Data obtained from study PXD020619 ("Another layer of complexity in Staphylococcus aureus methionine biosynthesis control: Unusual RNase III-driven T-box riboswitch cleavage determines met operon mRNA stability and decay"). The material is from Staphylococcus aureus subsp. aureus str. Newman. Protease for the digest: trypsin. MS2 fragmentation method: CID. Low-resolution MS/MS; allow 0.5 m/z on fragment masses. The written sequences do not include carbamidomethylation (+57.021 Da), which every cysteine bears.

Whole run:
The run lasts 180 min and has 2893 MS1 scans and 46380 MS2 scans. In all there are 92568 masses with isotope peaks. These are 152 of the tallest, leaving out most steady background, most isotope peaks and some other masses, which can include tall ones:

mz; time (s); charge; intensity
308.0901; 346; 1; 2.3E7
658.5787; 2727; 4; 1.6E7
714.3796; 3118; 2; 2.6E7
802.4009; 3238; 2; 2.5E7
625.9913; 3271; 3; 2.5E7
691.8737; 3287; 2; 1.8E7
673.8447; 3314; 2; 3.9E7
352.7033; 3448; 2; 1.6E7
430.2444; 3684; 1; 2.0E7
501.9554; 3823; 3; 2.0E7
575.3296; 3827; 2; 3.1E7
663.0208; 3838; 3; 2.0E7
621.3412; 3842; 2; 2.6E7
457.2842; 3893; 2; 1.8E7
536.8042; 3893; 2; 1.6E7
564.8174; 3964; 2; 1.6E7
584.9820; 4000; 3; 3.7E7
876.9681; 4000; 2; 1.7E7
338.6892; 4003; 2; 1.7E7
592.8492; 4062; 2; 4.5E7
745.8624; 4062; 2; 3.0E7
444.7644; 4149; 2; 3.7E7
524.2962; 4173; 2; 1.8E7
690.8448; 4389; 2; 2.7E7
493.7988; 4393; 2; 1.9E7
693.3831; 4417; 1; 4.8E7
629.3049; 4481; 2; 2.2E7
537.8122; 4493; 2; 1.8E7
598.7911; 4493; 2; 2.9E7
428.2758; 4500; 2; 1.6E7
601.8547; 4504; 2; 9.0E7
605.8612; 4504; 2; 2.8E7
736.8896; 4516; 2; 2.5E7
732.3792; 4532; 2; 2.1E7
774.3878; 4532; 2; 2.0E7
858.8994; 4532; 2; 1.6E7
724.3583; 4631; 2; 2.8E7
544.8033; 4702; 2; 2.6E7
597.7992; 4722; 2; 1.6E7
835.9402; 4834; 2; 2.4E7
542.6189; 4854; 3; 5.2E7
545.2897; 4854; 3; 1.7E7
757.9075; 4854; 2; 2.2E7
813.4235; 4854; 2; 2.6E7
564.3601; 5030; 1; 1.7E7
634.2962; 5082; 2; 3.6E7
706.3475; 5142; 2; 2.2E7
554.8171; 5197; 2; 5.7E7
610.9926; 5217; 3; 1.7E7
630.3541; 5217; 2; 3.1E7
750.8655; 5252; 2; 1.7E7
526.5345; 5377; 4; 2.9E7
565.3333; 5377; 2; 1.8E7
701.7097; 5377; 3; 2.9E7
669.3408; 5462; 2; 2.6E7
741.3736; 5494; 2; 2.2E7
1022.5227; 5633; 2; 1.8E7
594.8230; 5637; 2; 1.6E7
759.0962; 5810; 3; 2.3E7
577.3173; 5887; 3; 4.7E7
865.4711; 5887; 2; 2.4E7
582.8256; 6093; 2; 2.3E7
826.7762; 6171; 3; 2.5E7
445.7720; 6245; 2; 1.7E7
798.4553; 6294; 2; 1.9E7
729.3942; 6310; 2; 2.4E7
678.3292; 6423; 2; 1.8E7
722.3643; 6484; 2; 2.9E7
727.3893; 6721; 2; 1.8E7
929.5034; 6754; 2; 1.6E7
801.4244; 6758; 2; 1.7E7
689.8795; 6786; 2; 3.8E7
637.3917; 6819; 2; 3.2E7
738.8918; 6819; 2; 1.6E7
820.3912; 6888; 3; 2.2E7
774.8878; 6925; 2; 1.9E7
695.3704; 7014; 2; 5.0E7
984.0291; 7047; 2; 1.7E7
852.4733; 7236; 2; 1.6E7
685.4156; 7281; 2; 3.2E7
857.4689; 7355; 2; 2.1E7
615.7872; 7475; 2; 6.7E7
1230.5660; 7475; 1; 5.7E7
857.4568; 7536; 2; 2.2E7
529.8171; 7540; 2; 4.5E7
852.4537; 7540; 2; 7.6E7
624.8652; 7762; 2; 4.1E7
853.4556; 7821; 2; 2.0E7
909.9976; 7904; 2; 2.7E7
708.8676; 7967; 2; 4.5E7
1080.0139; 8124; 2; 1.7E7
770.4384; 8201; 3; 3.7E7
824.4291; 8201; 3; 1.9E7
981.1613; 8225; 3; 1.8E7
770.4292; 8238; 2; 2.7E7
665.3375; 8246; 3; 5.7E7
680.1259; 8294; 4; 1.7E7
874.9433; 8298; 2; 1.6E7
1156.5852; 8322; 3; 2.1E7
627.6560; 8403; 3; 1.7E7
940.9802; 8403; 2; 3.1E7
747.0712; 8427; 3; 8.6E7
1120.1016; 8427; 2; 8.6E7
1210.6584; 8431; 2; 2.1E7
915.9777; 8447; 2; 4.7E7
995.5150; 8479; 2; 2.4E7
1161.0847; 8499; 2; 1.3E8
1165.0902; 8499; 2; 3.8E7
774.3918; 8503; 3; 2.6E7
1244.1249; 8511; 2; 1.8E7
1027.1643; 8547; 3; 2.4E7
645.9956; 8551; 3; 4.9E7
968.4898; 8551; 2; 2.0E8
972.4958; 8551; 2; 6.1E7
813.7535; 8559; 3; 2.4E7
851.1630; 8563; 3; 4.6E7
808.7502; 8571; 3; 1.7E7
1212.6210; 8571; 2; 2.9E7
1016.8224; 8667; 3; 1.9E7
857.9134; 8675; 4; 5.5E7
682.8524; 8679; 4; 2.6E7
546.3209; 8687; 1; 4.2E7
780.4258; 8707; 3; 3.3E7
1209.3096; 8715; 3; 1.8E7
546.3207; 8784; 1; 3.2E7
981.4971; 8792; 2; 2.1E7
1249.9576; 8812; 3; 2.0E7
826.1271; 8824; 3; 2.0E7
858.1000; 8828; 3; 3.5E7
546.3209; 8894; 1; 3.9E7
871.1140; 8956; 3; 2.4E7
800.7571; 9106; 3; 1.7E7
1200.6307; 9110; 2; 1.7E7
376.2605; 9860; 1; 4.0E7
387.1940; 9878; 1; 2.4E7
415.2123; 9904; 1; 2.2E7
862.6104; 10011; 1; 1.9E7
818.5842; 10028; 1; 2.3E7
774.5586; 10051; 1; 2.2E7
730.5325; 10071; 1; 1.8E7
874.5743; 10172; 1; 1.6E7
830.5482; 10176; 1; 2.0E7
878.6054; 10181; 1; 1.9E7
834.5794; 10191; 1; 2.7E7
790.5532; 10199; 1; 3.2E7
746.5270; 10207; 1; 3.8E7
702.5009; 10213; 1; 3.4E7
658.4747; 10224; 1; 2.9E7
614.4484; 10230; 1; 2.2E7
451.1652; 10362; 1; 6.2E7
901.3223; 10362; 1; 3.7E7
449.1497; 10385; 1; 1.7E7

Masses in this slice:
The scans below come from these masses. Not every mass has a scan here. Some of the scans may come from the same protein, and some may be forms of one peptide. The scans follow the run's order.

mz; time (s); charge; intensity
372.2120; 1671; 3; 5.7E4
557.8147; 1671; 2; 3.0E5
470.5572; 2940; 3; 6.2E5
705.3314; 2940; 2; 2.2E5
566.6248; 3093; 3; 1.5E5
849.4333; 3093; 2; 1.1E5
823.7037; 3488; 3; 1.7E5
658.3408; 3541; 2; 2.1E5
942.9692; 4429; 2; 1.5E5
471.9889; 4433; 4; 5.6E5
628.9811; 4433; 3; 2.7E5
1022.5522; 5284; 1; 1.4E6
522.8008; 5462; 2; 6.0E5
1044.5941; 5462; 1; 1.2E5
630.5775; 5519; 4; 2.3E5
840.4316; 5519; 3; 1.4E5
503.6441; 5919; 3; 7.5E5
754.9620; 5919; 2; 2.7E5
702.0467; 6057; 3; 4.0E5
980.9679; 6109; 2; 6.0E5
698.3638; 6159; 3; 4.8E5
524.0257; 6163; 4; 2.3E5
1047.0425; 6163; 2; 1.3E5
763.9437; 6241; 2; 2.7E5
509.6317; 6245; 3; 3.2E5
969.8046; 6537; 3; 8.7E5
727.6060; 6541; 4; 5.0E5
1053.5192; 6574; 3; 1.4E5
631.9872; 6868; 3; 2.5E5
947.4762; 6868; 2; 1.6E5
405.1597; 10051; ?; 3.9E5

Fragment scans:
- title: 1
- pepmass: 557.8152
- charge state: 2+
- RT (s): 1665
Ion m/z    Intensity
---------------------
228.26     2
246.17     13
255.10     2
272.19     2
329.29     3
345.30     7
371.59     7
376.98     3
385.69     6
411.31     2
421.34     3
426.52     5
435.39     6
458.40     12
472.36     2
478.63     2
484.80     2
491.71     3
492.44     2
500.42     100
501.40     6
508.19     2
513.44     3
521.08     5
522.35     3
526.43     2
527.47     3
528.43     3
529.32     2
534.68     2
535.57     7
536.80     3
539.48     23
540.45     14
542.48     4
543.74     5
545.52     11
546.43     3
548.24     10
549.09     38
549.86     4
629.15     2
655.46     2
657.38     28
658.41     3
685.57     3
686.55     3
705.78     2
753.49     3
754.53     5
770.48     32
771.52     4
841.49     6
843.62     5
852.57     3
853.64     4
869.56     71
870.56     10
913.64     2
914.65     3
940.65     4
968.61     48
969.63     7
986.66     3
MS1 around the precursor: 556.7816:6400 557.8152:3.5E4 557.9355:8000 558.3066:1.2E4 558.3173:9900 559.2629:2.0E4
Sequence: DRQQEIVVK
Estimated confidence: 99%
Ions assigned: 500.42 -> y8++, 869.56 -> b7, 968.61 -> b8, 549.09 -> prec-H2O++, 770.48 -> b6, 657.38 -> b5, 246.17 -> y2, 458.40 -> y4, 870.56 -> b7 isotope, 345.30 -> y3, 969.63 -> b8 isotope, 843.62 -> y7, 771.52 -> b6 isotope, 940.65 -> a8, 753.49 -> b6-NH3, 528.43 -> b4, 658.41 -> b5 isotope, 852.57 -> b7-NH3, 228.26 -> y2-H2O, 272.19 -> b2, 255.10 -> b2-NH3

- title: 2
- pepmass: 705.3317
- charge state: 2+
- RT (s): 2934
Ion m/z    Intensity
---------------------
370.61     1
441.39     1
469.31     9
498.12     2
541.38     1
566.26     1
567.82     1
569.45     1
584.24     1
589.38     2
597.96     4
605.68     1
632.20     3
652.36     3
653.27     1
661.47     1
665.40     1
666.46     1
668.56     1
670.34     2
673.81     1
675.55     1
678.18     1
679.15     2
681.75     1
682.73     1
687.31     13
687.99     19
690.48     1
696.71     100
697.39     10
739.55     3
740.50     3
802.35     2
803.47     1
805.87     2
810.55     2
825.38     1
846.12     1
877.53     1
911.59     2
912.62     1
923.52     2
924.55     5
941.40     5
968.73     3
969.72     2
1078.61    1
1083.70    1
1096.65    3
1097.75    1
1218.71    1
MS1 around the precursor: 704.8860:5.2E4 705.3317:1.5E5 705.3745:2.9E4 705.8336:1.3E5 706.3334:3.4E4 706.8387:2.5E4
Sequence: QSPGQGDRDFFR
Estimated confidence: 99%
Ions assigned: 696.71 -> prec-H2O++, 469.31 -> y3, 941.40 -> b9, 924.55 -> b9-NH3, 597.96 -> y10++, 740.50 -> y5, 652.36 -> b7-H2O, 670.34 -> b7

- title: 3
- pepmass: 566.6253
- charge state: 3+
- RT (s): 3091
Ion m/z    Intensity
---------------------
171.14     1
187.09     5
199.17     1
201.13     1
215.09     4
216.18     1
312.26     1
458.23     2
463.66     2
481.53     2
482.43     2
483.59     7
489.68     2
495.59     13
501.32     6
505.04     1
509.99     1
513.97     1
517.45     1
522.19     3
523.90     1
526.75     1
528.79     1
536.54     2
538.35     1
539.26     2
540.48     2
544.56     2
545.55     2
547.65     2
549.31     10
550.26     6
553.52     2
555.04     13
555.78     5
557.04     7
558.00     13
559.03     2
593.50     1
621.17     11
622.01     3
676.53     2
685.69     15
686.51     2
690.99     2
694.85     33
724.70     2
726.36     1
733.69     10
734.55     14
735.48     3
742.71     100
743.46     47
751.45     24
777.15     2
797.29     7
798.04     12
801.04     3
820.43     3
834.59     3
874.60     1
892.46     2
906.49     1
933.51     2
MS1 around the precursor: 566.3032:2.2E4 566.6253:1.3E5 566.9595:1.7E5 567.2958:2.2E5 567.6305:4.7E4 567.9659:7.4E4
Sequence: DVNEQFSERPIHVK
Estimated confidence: 99%
Ions assigned: 742.71 -> y12++, 685.69 -> y11++, 495.59 -> y12+++, 621.17 -> y10++, 557.04 -> y9++, 483.59 -> y8++, 187.09 -> a2, 215.09 -> b2, 820.43 -> b7

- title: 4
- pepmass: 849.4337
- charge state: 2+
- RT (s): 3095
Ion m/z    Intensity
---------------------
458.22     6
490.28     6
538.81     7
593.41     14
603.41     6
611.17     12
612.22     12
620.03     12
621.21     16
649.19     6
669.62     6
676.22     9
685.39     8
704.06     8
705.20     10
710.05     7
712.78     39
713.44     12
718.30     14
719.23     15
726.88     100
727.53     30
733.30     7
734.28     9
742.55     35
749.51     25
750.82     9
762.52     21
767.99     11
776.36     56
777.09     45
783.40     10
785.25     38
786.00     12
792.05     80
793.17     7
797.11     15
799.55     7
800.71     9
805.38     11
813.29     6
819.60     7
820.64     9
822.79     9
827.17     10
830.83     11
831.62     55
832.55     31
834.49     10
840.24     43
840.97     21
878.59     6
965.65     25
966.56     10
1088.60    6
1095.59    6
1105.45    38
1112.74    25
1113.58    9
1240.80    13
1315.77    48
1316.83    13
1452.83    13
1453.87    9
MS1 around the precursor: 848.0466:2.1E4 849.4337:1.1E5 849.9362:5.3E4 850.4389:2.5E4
Same neutral mass as scan 3, in a different charge state and at about the same time. Shared peaks include that scan's y10++, y11++ and y12++.
Sequence: DVNEQFSERPIHVK
Estimated confidence: 99%
Ions assigned: 726.88 -> b12++, 792.05 -> y13++, 1315.77 -> b11, 840.24 -> prec-H2O++, 1105.45 -> b9, 742.55 -> y12++, 749.51 -> y6, 1112.74 -> y9, 965.65 -> y8, 621.21 -> y10++, 593.41 -> y5, 1240.80 -> y10, 1316.83 -> b11 isotope, 1452.83 -> b12, 966.56 -> y8 isotope, 1113.58 -> y9 isotope, 1453.87 -> b12 isotope, 685.39 -> y11++, 733.30 -> b6, 458.22 -> b4, 1088.60 -> b9-NH3, 878.59 -> y7, 1095.59 -> y9-NH3

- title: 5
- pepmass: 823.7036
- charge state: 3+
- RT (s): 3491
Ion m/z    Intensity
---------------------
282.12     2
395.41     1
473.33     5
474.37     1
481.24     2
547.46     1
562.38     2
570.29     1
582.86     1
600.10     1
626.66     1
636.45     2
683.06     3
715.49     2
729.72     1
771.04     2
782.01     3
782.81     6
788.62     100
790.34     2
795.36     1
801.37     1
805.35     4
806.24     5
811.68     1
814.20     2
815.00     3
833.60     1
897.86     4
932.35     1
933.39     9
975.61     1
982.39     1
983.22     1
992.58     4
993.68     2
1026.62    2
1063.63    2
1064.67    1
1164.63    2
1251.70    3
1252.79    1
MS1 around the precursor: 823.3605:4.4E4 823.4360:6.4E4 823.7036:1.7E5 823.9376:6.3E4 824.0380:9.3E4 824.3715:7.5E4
Sequence: no reliable match

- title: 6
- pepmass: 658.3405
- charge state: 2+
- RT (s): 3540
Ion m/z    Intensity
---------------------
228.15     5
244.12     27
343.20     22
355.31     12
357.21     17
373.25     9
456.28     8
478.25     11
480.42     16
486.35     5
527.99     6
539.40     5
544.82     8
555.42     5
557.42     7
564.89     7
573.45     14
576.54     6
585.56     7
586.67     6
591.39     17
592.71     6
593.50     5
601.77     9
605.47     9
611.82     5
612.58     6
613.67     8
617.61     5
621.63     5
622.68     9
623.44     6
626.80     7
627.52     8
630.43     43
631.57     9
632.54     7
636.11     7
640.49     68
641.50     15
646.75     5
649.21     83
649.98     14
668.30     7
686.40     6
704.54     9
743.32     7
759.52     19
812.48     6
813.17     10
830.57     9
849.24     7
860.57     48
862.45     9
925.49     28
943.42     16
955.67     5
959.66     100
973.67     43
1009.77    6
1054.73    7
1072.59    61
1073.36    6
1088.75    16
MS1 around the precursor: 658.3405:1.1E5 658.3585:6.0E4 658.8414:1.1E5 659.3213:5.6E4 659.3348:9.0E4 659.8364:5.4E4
Sequence: unidentified

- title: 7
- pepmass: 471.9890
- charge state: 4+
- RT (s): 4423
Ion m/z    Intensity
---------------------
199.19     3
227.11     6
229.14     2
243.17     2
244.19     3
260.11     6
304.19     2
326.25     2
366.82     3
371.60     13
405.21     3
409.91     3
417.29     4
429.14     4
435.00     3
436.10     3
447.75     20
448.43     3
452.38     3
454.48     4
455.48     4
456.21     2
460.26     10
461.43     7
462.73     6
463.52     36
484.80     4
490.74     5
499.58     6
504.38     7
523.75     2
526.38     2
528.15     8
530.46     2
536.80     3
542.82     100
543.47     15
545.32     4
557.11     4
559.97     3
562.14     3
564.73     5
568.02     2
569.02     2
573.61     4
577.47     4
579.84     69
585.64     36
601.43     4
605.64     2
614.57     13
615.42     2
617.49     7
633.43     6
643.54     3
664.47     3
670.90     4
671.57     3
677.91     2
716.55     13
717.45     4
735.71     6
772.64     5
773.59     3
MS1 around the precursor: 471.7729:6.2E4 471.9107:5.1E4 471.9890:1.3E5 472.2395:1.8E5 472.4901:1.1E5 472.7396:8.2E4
Sequence: MQGVEIDDKHVEVMVR
Estimated confidence: 99%
Ions assigned: 542.82 -> y14+++, 585.64 -> y15+++, 447.75 -> y11+++, 371.60 -> y9+++, 614.57 -> y10++, 528.15 -> b5-NH3, 504.38 -> y4, 633.43 -> y5, 260.11 -> b2, 545.32 -> b5, 405.21 -> y3

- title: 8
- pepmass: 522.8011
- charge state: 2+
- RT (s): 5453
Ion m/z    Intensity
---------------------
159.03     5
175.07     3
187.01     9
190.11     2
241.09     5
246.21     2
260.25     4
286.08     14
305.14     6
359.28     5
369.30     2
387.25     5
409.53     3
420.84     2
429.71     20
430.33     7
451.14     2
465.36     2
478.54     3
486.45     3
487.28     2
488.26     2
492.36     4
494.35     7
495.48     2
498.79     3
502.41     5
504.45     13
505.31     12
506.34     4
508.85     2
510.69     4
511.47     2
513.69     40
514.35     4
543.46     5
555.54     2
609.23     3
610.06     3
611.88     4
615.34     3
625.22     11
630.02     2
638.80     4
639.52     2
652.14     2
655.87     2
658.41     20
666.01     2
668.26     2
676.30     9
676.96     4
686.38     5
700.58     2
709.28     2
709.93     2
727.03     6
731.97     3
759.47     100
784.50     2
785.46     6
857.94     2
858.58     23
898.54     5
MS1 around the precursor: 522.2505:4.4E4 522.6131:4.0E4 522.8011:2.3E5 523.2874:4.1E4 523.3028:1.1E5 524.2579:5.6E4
Sequence: DAVTDIAVLK
Estimated confidence: 99%
Ions assigned: 759.47 -> y7, 513.69 -> prec-H2O++, 858.58 -> y8, 658.41 -> y6, 429.71 -> y8++, 286.08 -> b3, 187.01 -> b2, 430.33 -> y4, 785.46 -> b8, 543.46 -> y5, 159.03 -> a2, 387.25 -> b4, 686.38 -> b7, 898.54 -> b9, 260.25 -> y2, 615.34 -> b6, 369.30 -> b4-H2O, 465.36 -> y9++

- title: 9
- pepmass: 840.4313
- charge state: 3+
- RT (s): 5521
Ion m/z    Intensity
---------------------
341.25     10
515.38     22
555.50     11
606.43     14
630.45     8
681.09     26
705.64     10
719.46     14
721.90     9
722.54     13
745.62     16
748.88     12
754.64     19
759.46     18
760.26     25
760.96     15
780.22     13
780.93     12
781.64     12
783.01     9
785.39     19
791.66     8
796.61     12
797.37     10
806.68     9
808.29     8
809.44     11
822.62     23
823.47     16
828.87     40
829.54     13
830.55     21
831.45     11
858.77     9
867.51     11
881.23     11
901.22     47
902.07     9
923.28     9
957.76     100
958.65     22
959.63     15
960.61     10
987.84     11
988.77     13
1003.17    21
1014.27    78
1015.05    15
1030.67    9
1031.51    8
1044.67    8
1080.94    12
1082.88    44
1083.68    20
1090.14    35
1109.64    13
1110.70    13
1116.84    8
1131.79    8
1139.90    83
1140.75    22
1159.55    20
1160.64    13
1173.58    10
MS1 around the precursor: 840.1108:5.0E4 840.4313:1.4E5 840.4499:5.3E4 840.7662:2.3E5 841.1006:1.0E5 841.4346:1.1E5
Sequence: LQNHLIQLREDEAEAEDNLLR
Estimated confidence: 99%
Ions assigned: 957.76 -> y16++, 1139.90 -> y19++, 1014.27 -> y17++, 901.22 -> y15++, 1082.88 -> y18++, 681.09 -> b11++, 515.38 -> y4, 1003.17 -> b17++, 830.55 -> y7, 1159.55 -> y10, 759.46 -> y6, 745.62 -> b12++, 606.43 -> b5, 719.46 -> b6, 1160.64 -> y10 isotope, 829.54 -> b7-H2O, 831.45 -> y7 isotope, 881.23 -> b15++, 1030.67 -> y9, 630.45 -> y5

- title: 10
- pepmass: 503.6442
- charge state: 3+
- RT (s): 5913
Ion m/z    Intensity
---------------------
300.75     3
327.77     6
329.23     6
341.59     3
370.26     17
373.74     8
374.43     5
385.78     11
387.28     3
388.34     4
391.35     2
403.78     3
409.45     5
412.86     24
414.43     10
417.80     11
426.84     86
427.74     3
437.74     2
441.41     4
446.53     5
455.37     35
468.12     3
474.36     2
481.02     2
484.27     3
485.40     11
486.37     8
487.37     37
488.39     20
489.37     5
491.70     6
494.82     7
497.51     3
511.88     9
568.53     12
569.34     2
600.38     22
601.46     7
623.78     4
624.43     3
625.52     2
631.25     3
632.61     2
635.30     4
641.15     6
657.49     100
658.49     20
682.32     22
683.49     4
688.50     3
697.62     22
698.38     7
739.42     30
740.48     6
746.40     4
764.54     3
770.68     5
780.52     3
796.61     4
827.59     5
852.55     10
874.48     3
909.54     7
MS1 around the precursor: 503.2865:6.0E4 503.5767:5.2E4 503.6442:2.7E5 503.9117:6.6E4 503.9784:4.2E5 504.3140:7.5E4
Sequence: IDRPSIGIGLINLK
Estimated confidence: 99%
Ions assigned: 657.49 -> y6, 426.84 -> b8++, 487.37 -> y4, 455.37 -> b9++, 739.42 -> b7, 600.38 -> y5, 682.32 -> b6, 658.49 -> y6 isotope, 370.26 -> b7++, 568.53 -> b11++, 417.80 -> b8-H2O++, 385.78 -> y7++, 414.43 -> y8++, 852.55 -> b8, 511.88 -> b10++, 909.54 -> b9, 601.46 -> y5 isotope, 740.48 -> b7 isotope, 827.59 -> y8, 683.49 -> b6 isotope

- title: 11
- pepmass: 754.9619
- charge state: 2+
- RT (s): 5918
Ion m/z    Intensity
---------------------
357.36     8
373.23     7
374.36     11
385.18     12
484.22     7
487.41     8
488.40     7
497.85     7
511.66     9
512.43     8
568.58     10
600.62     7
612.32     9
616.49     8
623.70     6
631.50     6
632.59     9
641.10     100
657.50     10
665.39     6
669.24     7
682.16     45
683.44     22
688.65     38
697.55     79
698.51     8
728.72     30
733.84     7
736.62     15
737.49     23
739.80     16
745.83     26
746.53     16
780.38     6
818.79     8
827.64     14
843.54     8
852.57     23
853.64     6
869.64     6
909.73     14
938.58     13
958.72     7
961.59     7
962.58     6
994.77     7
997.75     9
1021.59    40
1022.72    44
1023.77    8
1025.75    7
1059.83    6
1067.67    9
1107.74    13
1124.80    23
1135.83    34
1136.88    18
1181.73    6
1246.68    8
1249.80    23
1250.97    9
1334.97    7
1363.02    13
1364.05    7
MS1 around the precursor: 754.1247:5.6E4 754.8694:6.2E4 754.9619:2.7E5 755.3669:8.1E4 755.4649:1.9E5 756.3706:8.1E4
Same neutral mass as scan 10, in a different charge state and at about the same time. Shared peaks include scan 10's b8, b9, b11++, y4, y5, y6 and y8.
Sequence: IDRPSIGIGLINLK
Estimated confidence: 99%
Ions assigned: 641.10 -> y12++, 682.16 -> b13++, 1022.72 -> b10, 1135.83 -> b11, 852.57 -> b8, 1124.80 -> y11, 1249.80 -> b12, 1136.88 -> b11 isotope, 909.73 -> b9, 827.64 -> y8, 1363.02 -> b13, 1107.74 -> y11-NH3, 385.18 -> b3, 374.36 -> y3, 568.58 -> b11++, 657.50 -> y6, 1250.97 -> b12 isotope, 357.36 -> a3 or y3-NH3, 487.41 -> y4, 1023.77 -> b10 isotope, 1364.05 -> b13 isotope, 1334.97 -> a13, 600.62 -> y5, 994.77 -> a10, 665.39 -> b6-NH3, 853.64 -> b8 isotope

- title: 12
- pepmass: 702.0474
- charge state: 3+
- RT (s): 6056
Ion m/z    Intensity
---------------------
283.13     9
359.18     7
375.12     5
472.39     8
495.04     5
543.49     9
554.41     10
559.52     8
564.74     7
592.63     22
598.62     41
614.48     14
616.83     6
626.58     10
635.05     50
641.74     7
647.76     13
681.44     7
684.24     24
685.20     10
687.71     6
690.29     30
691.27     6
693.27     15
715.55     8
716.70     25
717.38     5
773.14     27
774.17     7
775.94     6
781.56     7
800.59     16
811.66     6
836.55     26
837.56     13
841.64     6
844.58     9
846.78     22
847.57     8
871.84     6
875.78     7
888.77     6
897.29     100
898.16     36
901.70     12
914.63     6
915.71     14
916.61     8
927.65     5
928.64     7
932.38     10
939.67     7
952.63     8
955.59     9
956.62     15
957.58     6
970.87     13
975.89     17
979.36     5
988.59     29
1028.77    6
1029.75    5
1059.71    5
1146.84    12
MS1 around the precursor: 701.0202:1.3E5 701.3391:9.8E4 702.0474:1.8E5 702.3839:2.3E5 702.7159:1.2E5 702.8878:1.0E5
Sequence: K(+8.01)NEIETLPFDQNLAQLSK(+8.01)
Estimated confidence: 98%
Ions assigned: 635.05 -> y11++, 598.62 -> b10++, 836.55 -> b7, 837.56 -> b7 isotope, 932.38 -> b16++, 554.41 -> y5, 781.56 -> y7, 811.66 -> b14++, 775.94 -> b13++, 927.65 -> y16++

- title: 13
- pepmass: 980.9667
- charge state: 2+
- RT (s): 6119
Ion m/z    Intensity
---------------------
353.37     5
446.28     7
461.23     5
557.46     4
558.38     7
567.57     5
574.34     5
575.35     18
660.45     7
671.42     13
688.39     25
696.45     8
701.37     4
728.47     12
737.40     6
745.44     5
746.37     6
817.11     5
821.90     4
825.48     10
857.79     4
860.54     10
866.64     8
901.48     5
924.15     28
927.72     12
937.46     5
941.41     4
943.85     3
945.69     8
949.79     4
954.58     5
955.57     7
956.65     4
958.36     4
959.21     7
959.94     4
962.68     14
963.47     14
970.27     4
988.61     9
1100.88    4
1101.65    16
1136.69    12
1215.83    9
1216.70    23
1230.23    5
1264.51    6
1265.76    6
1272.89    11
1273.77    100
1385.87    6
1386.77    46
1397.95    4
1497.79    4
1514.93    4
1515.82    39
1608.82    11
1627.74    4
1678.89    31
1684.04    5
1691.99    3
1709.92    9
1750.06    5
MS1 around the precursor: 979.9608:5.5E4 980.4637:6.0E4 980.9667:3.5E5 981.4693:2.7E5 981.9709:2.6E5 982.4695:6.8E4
Sequence: no reliable match

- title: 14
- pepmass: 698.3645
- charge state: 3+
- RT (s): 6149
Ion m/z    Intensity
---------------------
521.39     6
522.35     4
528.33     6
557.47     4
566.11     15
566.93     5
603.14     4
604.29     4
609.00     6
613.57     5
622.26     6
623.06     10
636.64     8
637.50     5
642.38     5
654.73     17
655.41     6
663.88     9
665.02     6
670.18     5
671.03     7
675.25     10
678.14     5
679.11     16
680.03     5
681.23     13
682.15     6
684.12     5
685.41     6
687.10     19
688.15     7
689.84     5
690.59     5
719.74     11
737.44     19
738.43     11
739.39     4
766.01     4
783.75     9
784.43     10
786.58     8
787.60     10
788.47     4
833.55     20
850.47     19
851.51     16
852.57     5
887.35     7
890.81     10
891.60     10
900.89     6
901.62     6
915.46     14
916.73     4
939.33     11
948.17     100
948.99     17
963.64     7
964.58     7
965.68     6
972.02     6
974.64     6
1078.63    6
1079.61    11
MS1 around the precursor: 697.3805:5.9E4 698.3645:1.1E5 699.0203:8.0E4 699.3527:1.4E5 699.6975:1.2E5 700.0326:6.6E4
Sequence: AKNDVEETKDIITDNLFK
Estimated confidence: 99%
Ions assigned: 850.47 -> y7, 737.44 -> y6, 654.73 -> y11++, 679.11 -> b12++, 566.11 -> b10++, 738.43 -> y6 isotope, 891.60 -> b16-H2O++, 890.81 -> y15++, 783.75 -> y13++, 887.35 -> b8, 963.64 -> y8, 521.39 -> y4, 1078.63 -> y9, 528.33 -> b5

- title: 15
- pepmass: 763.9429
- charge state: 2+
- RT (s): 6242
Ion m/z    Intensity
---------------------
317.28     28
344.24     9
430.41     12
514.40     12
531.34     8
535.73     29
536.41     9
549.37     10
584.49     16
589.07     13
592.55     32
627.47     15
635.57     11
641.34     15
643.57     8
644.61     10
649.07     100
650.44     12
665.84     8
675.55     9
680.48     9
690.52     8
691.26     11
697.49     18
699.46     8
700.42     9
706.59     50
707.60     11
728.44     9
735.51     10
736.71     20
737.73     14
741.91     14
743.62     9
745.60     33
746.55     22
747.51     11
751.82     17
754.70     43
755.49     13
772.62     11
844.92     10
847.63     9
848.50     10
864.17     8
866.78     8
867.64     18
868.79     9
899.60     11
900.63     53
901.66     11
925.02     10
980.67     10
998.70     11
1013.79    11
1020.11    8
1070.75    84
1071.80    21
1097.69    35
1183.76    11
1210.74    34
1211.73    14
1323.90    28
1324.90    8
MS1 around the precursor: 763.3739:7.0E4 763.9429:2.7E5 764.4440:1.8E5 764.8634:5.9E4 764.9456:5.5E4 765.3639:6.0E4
Sequence: DDLLGLKENVIIGK
Estimated confidence: 99%
Ions assigned: 649.07 -> y12++, 1070.75 -> y10, 900.63 -> y8, 706.59 -> y13++, 754.70 -> prec-H2O++, 1097.69 -> b10, 1210.74 -> b11, 592.55 -> y11++, 1323.90 -> b12, 317.28 -> y3, 1071.80 -> y10 isotope, 627.47 -> b6, 1211.73 -> b11 isotope, 514.40 -> b5, 430.41 -> y4, 901.66 -> y8 isotope, 998.70 -> b9, 772.62 -> y7, 1183.76 -> y11, 1013.79 -> y9, 980.67 -> b9-H2O, 344.24 -> b3, 643.57 -> y6, 1324.90 -> b12 isotope

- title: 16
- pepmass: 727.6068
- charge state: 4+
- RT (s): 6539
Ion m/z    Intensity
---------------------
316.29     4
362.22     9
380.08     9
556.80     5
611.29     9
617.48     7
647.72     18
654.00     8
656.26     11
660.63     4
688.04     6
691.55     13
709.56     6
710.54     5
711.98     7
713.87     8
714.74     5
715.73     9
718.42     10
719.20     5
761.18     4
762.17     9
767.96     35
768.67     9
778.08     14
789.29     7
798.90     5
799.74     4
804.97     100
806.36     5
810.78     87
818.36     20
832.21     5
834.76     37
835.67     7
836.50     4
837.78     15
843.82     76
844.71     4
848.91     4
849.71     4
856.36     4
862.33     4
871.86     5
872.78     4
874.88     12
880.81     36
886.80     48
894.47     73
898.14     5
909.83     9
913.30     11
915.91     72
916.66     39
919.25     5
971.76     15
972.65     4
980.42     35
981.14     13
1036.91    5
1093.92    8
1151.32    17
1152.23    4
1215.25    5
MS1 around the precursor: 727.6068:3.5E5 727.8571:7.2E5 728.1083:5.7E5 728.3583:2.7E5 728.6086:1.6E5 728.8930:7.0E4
Sequence: YSEVQDNLQYLEDHVTVINDKQEK
Estimated confidence: 99%
Ions assigned: 810.78 -> y20+++, 843.82 -> y21+++, 915.91 -> y15++, 886.80 -> y22+++, 834.76 -> y14++, 980.42 -> y16++, 767.96 -> y19+++, 818.36 -> b7-H2O, 1151.32 -> y19++, 778.08 -> y13++, 691.55 -> y17+++, 380.08 -> b3, 611.29 -> y15+++, 362.22 -> b3-H2O, 1093.92 -> y18++, 1215.25 -> y20++, 856.36 -> y7-H2O

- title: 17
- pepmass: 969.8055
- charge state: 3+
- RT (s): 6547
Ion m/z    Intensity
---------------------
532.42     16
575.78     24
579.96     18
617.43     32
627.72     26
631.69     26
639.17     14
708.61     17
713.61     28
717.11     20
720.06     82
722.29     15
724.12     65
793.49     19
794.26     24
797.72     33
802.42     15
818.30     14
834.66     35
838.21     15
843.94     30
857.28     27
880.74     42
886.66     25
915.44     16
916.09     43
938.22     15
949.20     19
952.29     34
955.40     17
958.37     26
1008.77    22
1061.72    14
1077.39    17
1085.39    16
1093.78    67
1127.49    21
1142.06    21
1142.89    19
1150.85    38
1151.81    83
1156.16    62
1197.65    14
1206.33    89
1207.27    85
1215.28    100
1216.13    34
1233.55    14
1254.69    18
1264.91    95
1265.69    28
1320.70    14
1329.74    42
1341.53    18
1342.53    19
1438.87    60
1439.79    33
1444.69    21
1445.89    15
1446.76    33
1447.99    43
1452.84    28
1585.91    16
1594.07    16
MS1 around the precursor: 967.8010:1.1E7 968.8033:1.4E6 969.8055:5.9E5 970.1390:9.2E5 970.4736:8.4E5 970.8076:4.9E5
The same neutral mass as scan 16, in a different charge state and at about the same time. The peaks in common include that scan's y14++, y15++, y18++, y19++, y20++ and y22+++.
Sequence: YSEVQDNLQYLEDHVTVINDKQEK
Estimated confidence: 90%
Ions assigned: 1215.28 -> y20++, 1264.91 -> y21++, 1093.78 -> y18++, 916.09 -> y15++, 1150.85 -> y19++, 834.66 -> y14++, 713.61 -> y12++, 886.66 -> y22+++, 1077.39 -> b9, 532.42 -> y4, 722.29 -> b6, 818.30 -> b7-H2O

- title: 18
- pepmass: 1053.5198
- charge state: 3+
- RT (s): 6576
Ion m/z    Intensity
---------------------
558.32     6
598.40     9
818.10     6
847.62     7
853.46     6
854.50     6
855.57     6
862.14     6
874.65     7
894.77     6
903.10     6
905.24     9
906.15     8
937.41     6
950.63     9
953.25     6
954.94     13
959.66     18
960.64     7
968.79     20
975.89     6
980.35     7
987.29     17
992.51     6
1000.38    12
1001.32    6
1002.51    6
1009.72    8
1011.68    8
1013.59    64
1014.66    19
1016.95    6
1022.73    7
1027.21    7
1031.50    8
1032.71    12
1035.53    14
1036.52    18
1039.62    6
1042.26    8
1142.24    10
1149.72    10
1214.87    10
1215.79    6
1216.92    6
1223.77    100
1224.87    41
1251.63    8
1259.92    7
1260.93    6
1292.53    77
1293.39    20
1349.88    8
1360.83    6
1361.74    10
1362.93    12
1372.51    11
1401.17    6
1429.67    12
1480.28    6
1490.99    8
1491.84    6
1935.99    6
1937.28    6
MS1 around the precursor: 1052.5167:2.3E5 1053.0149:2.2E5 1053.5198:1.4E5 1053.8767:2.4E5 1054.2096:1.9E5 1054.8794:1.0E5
Sequence: RPLDRAYHSAGVSIGLIHFYHM(+15.99)MNDNK
Estimated confidence: 25%
Runners-up: RPLDRAYHSAGVSIGLIHFYHMM(+15.99)NDNK (25%); YPYEHHHFQSNRRIMMALQHVAQHK (10%)
Ions assigned under the best match: 1149.72 -> b10-H2O, 905.24 -> y7, 1009.72 -> b8, 847.62 -> b16++

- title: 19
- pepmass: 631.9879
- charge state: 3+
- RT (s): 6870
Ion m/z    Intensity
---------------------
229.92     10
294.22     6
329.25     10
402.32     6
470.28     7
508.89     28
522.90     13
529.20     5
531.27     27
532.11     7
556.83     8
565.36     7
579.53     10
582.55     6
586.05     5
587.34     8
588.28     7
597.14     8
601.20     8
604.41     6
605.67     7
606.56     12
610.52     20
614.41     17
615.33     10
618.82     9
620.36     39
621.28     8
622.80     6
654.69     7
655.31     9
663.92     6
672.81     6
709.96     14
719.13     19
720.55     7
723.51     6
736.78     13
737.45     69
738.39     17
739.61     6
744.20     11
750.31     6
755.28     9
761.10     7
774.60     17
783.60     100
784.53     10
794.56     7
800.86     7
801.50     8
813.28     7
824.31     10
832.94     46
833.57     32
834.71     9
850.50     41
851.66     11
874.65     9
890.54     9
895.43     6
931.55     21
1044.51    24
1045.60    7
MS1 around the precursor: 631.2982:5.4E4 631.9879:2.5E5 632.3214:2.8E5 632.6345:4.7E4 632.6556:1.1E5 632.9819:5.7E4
Against scan 14, the neutral mass is about 199.13 Da lighter. Recurring here: that scan's y6, y7, y11++, y13++ and y15++. Moved by the same mass, divided by the ion's charge: scan 14's b5 to 329.25 (b3 here), b12++ to 579.53 (b10++ here).
Sequence: NDVEETKDIITDNLFK
Estimated confidence: 99%
Ions assigned: 783.60 -> y13++, 737.45 -> y6, 832.94 -> y14++, 850.50 -> y7, 1044.51 -> b9, 931.55 -> b8, 719.13 -> y12++, 774.60 -> y13-H2O++, 738.39 -> y6 isotope, 709.96 -> y12-H2O++, 522.90 -> b9++ or y13+++, 851.66 -> y7 isotope, 579.53 -> b10++, 329.25 -> b3, 874.65 -> b15++, 890.54 -> y15++, 587.34 -> b5, 800.86 -> b14++, 654.69 -> y11++, 1045.60 -> b9 isotope, 294.22 -> y2

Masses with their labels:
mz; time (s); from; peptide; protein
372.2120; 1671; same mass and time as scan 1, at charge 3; DRQQEIVVK; rpoC
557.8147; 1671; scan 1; DRQQEIVVK; rpoC
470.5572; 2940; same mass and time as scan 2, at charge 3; QSPGQGDRDFFR; Serine protease HtrA-like (A0A0H3K902)
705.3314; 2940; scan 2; QSPGQGDRDFFR; Serine protease HtrA-like (A0A0H3K902)
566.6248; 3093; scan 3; DVNEQFSERPIHVK; ezrA
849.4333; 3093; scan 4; DVNEQFSERPIHVK; ezrA
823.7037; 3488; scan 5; unassigned; -
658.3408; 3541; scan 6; unassigned; -
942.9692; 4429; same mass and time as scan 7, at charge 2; MQGVEIDDKHVEVMVR; rpoC
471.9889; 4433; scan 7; MQGVEIDDKHVEVMVR; rpoC
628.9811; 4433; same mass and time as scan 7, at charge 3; MQGVEIDDKHVEVMVR; rpoC
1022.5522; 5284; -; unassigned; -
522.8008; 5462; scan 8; DAVTDIAVLK; Serine protease HtrA-like (A0A0H3K902)
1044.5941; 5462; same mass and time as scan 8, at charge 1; DAVTDIAVLK; Serine protease HtrA-like (A0A0H3K902)
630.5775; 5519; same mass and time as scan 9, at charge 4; LQNHLIQLREDEAEAEDNLLR; ezrA
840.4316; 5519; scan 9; LQNHLIQLREDEAEAEDNLLR; ezrA
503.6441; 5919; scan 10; IDRPSIGIGLINLK; Serine protease HtrA-like (A0A0H3K902)
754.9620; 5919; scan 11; IDRPSIGIGLINLK; Serine protease HtrA-like (A0A0H3K902)
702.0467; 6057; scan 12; K(+8.01)NEIETLPFDQNLAQLSK(+8.01); ezrA
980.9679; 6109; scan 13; unassigned; -
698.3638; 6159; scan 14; AKNDVEETKDIITDNLFK; ezrA
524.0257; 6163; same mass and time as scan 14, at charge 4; AKNDVEETKDIITDNLFK; ezrA
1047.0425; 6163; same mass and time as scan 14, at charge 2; AKNDVEETKDIITDNLFK; ezrA
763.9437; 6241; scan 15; DDLLGLKENVIIGK; rpoC
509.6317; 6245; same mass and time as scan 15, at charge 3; DDLLGLKENVIIGK; rpoC
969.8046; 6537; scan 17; YSEVQDNLQYLEDHVTVINDKQEK; ezrA
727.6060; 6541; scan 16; YSEVQDNLQYLEDHVTVINDKQEK; ezrA
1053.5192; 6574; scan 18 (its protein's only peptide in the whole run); RPLDRAYHSAGVSIGLIHFYHM(+15.99)MNDNK (only a guess); HEXXH motif domain-containing protein (A0A499S223), if the peptide is right (rests on one peptide)
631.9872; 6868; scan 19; NDVEETKDIITDNLFK; ezrA
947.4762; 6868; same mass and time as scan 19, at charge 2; NDVEETKDIITDNLFK; ezrA
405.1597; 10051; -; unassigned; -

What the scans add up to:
- Scans 1, 7 and 15: 3 peptides of DNA-directed RNA polymerase subunit beta' (rpoC, P60284). These scans cover residues 990-998, 1061-1076 and 1160-1173 of its 1207 residues.
- Scans 2, 8, 10 and 11: 3 peptides of Serine protease HtrA-like (NWMN_1621, A0A0H3K902). These scans cover residues 170-179, 304-317 and 413-424 of its 424 residues.
- Scans 3, 4, 9, 12, 14, 16, 17 and 19: 6 peptides of Septation ring formation regulator EzrA (ezrA, A6QHQ1). These scans cover residues 38-55, 304-321, 378-422 and 459-472 of its 564 residues.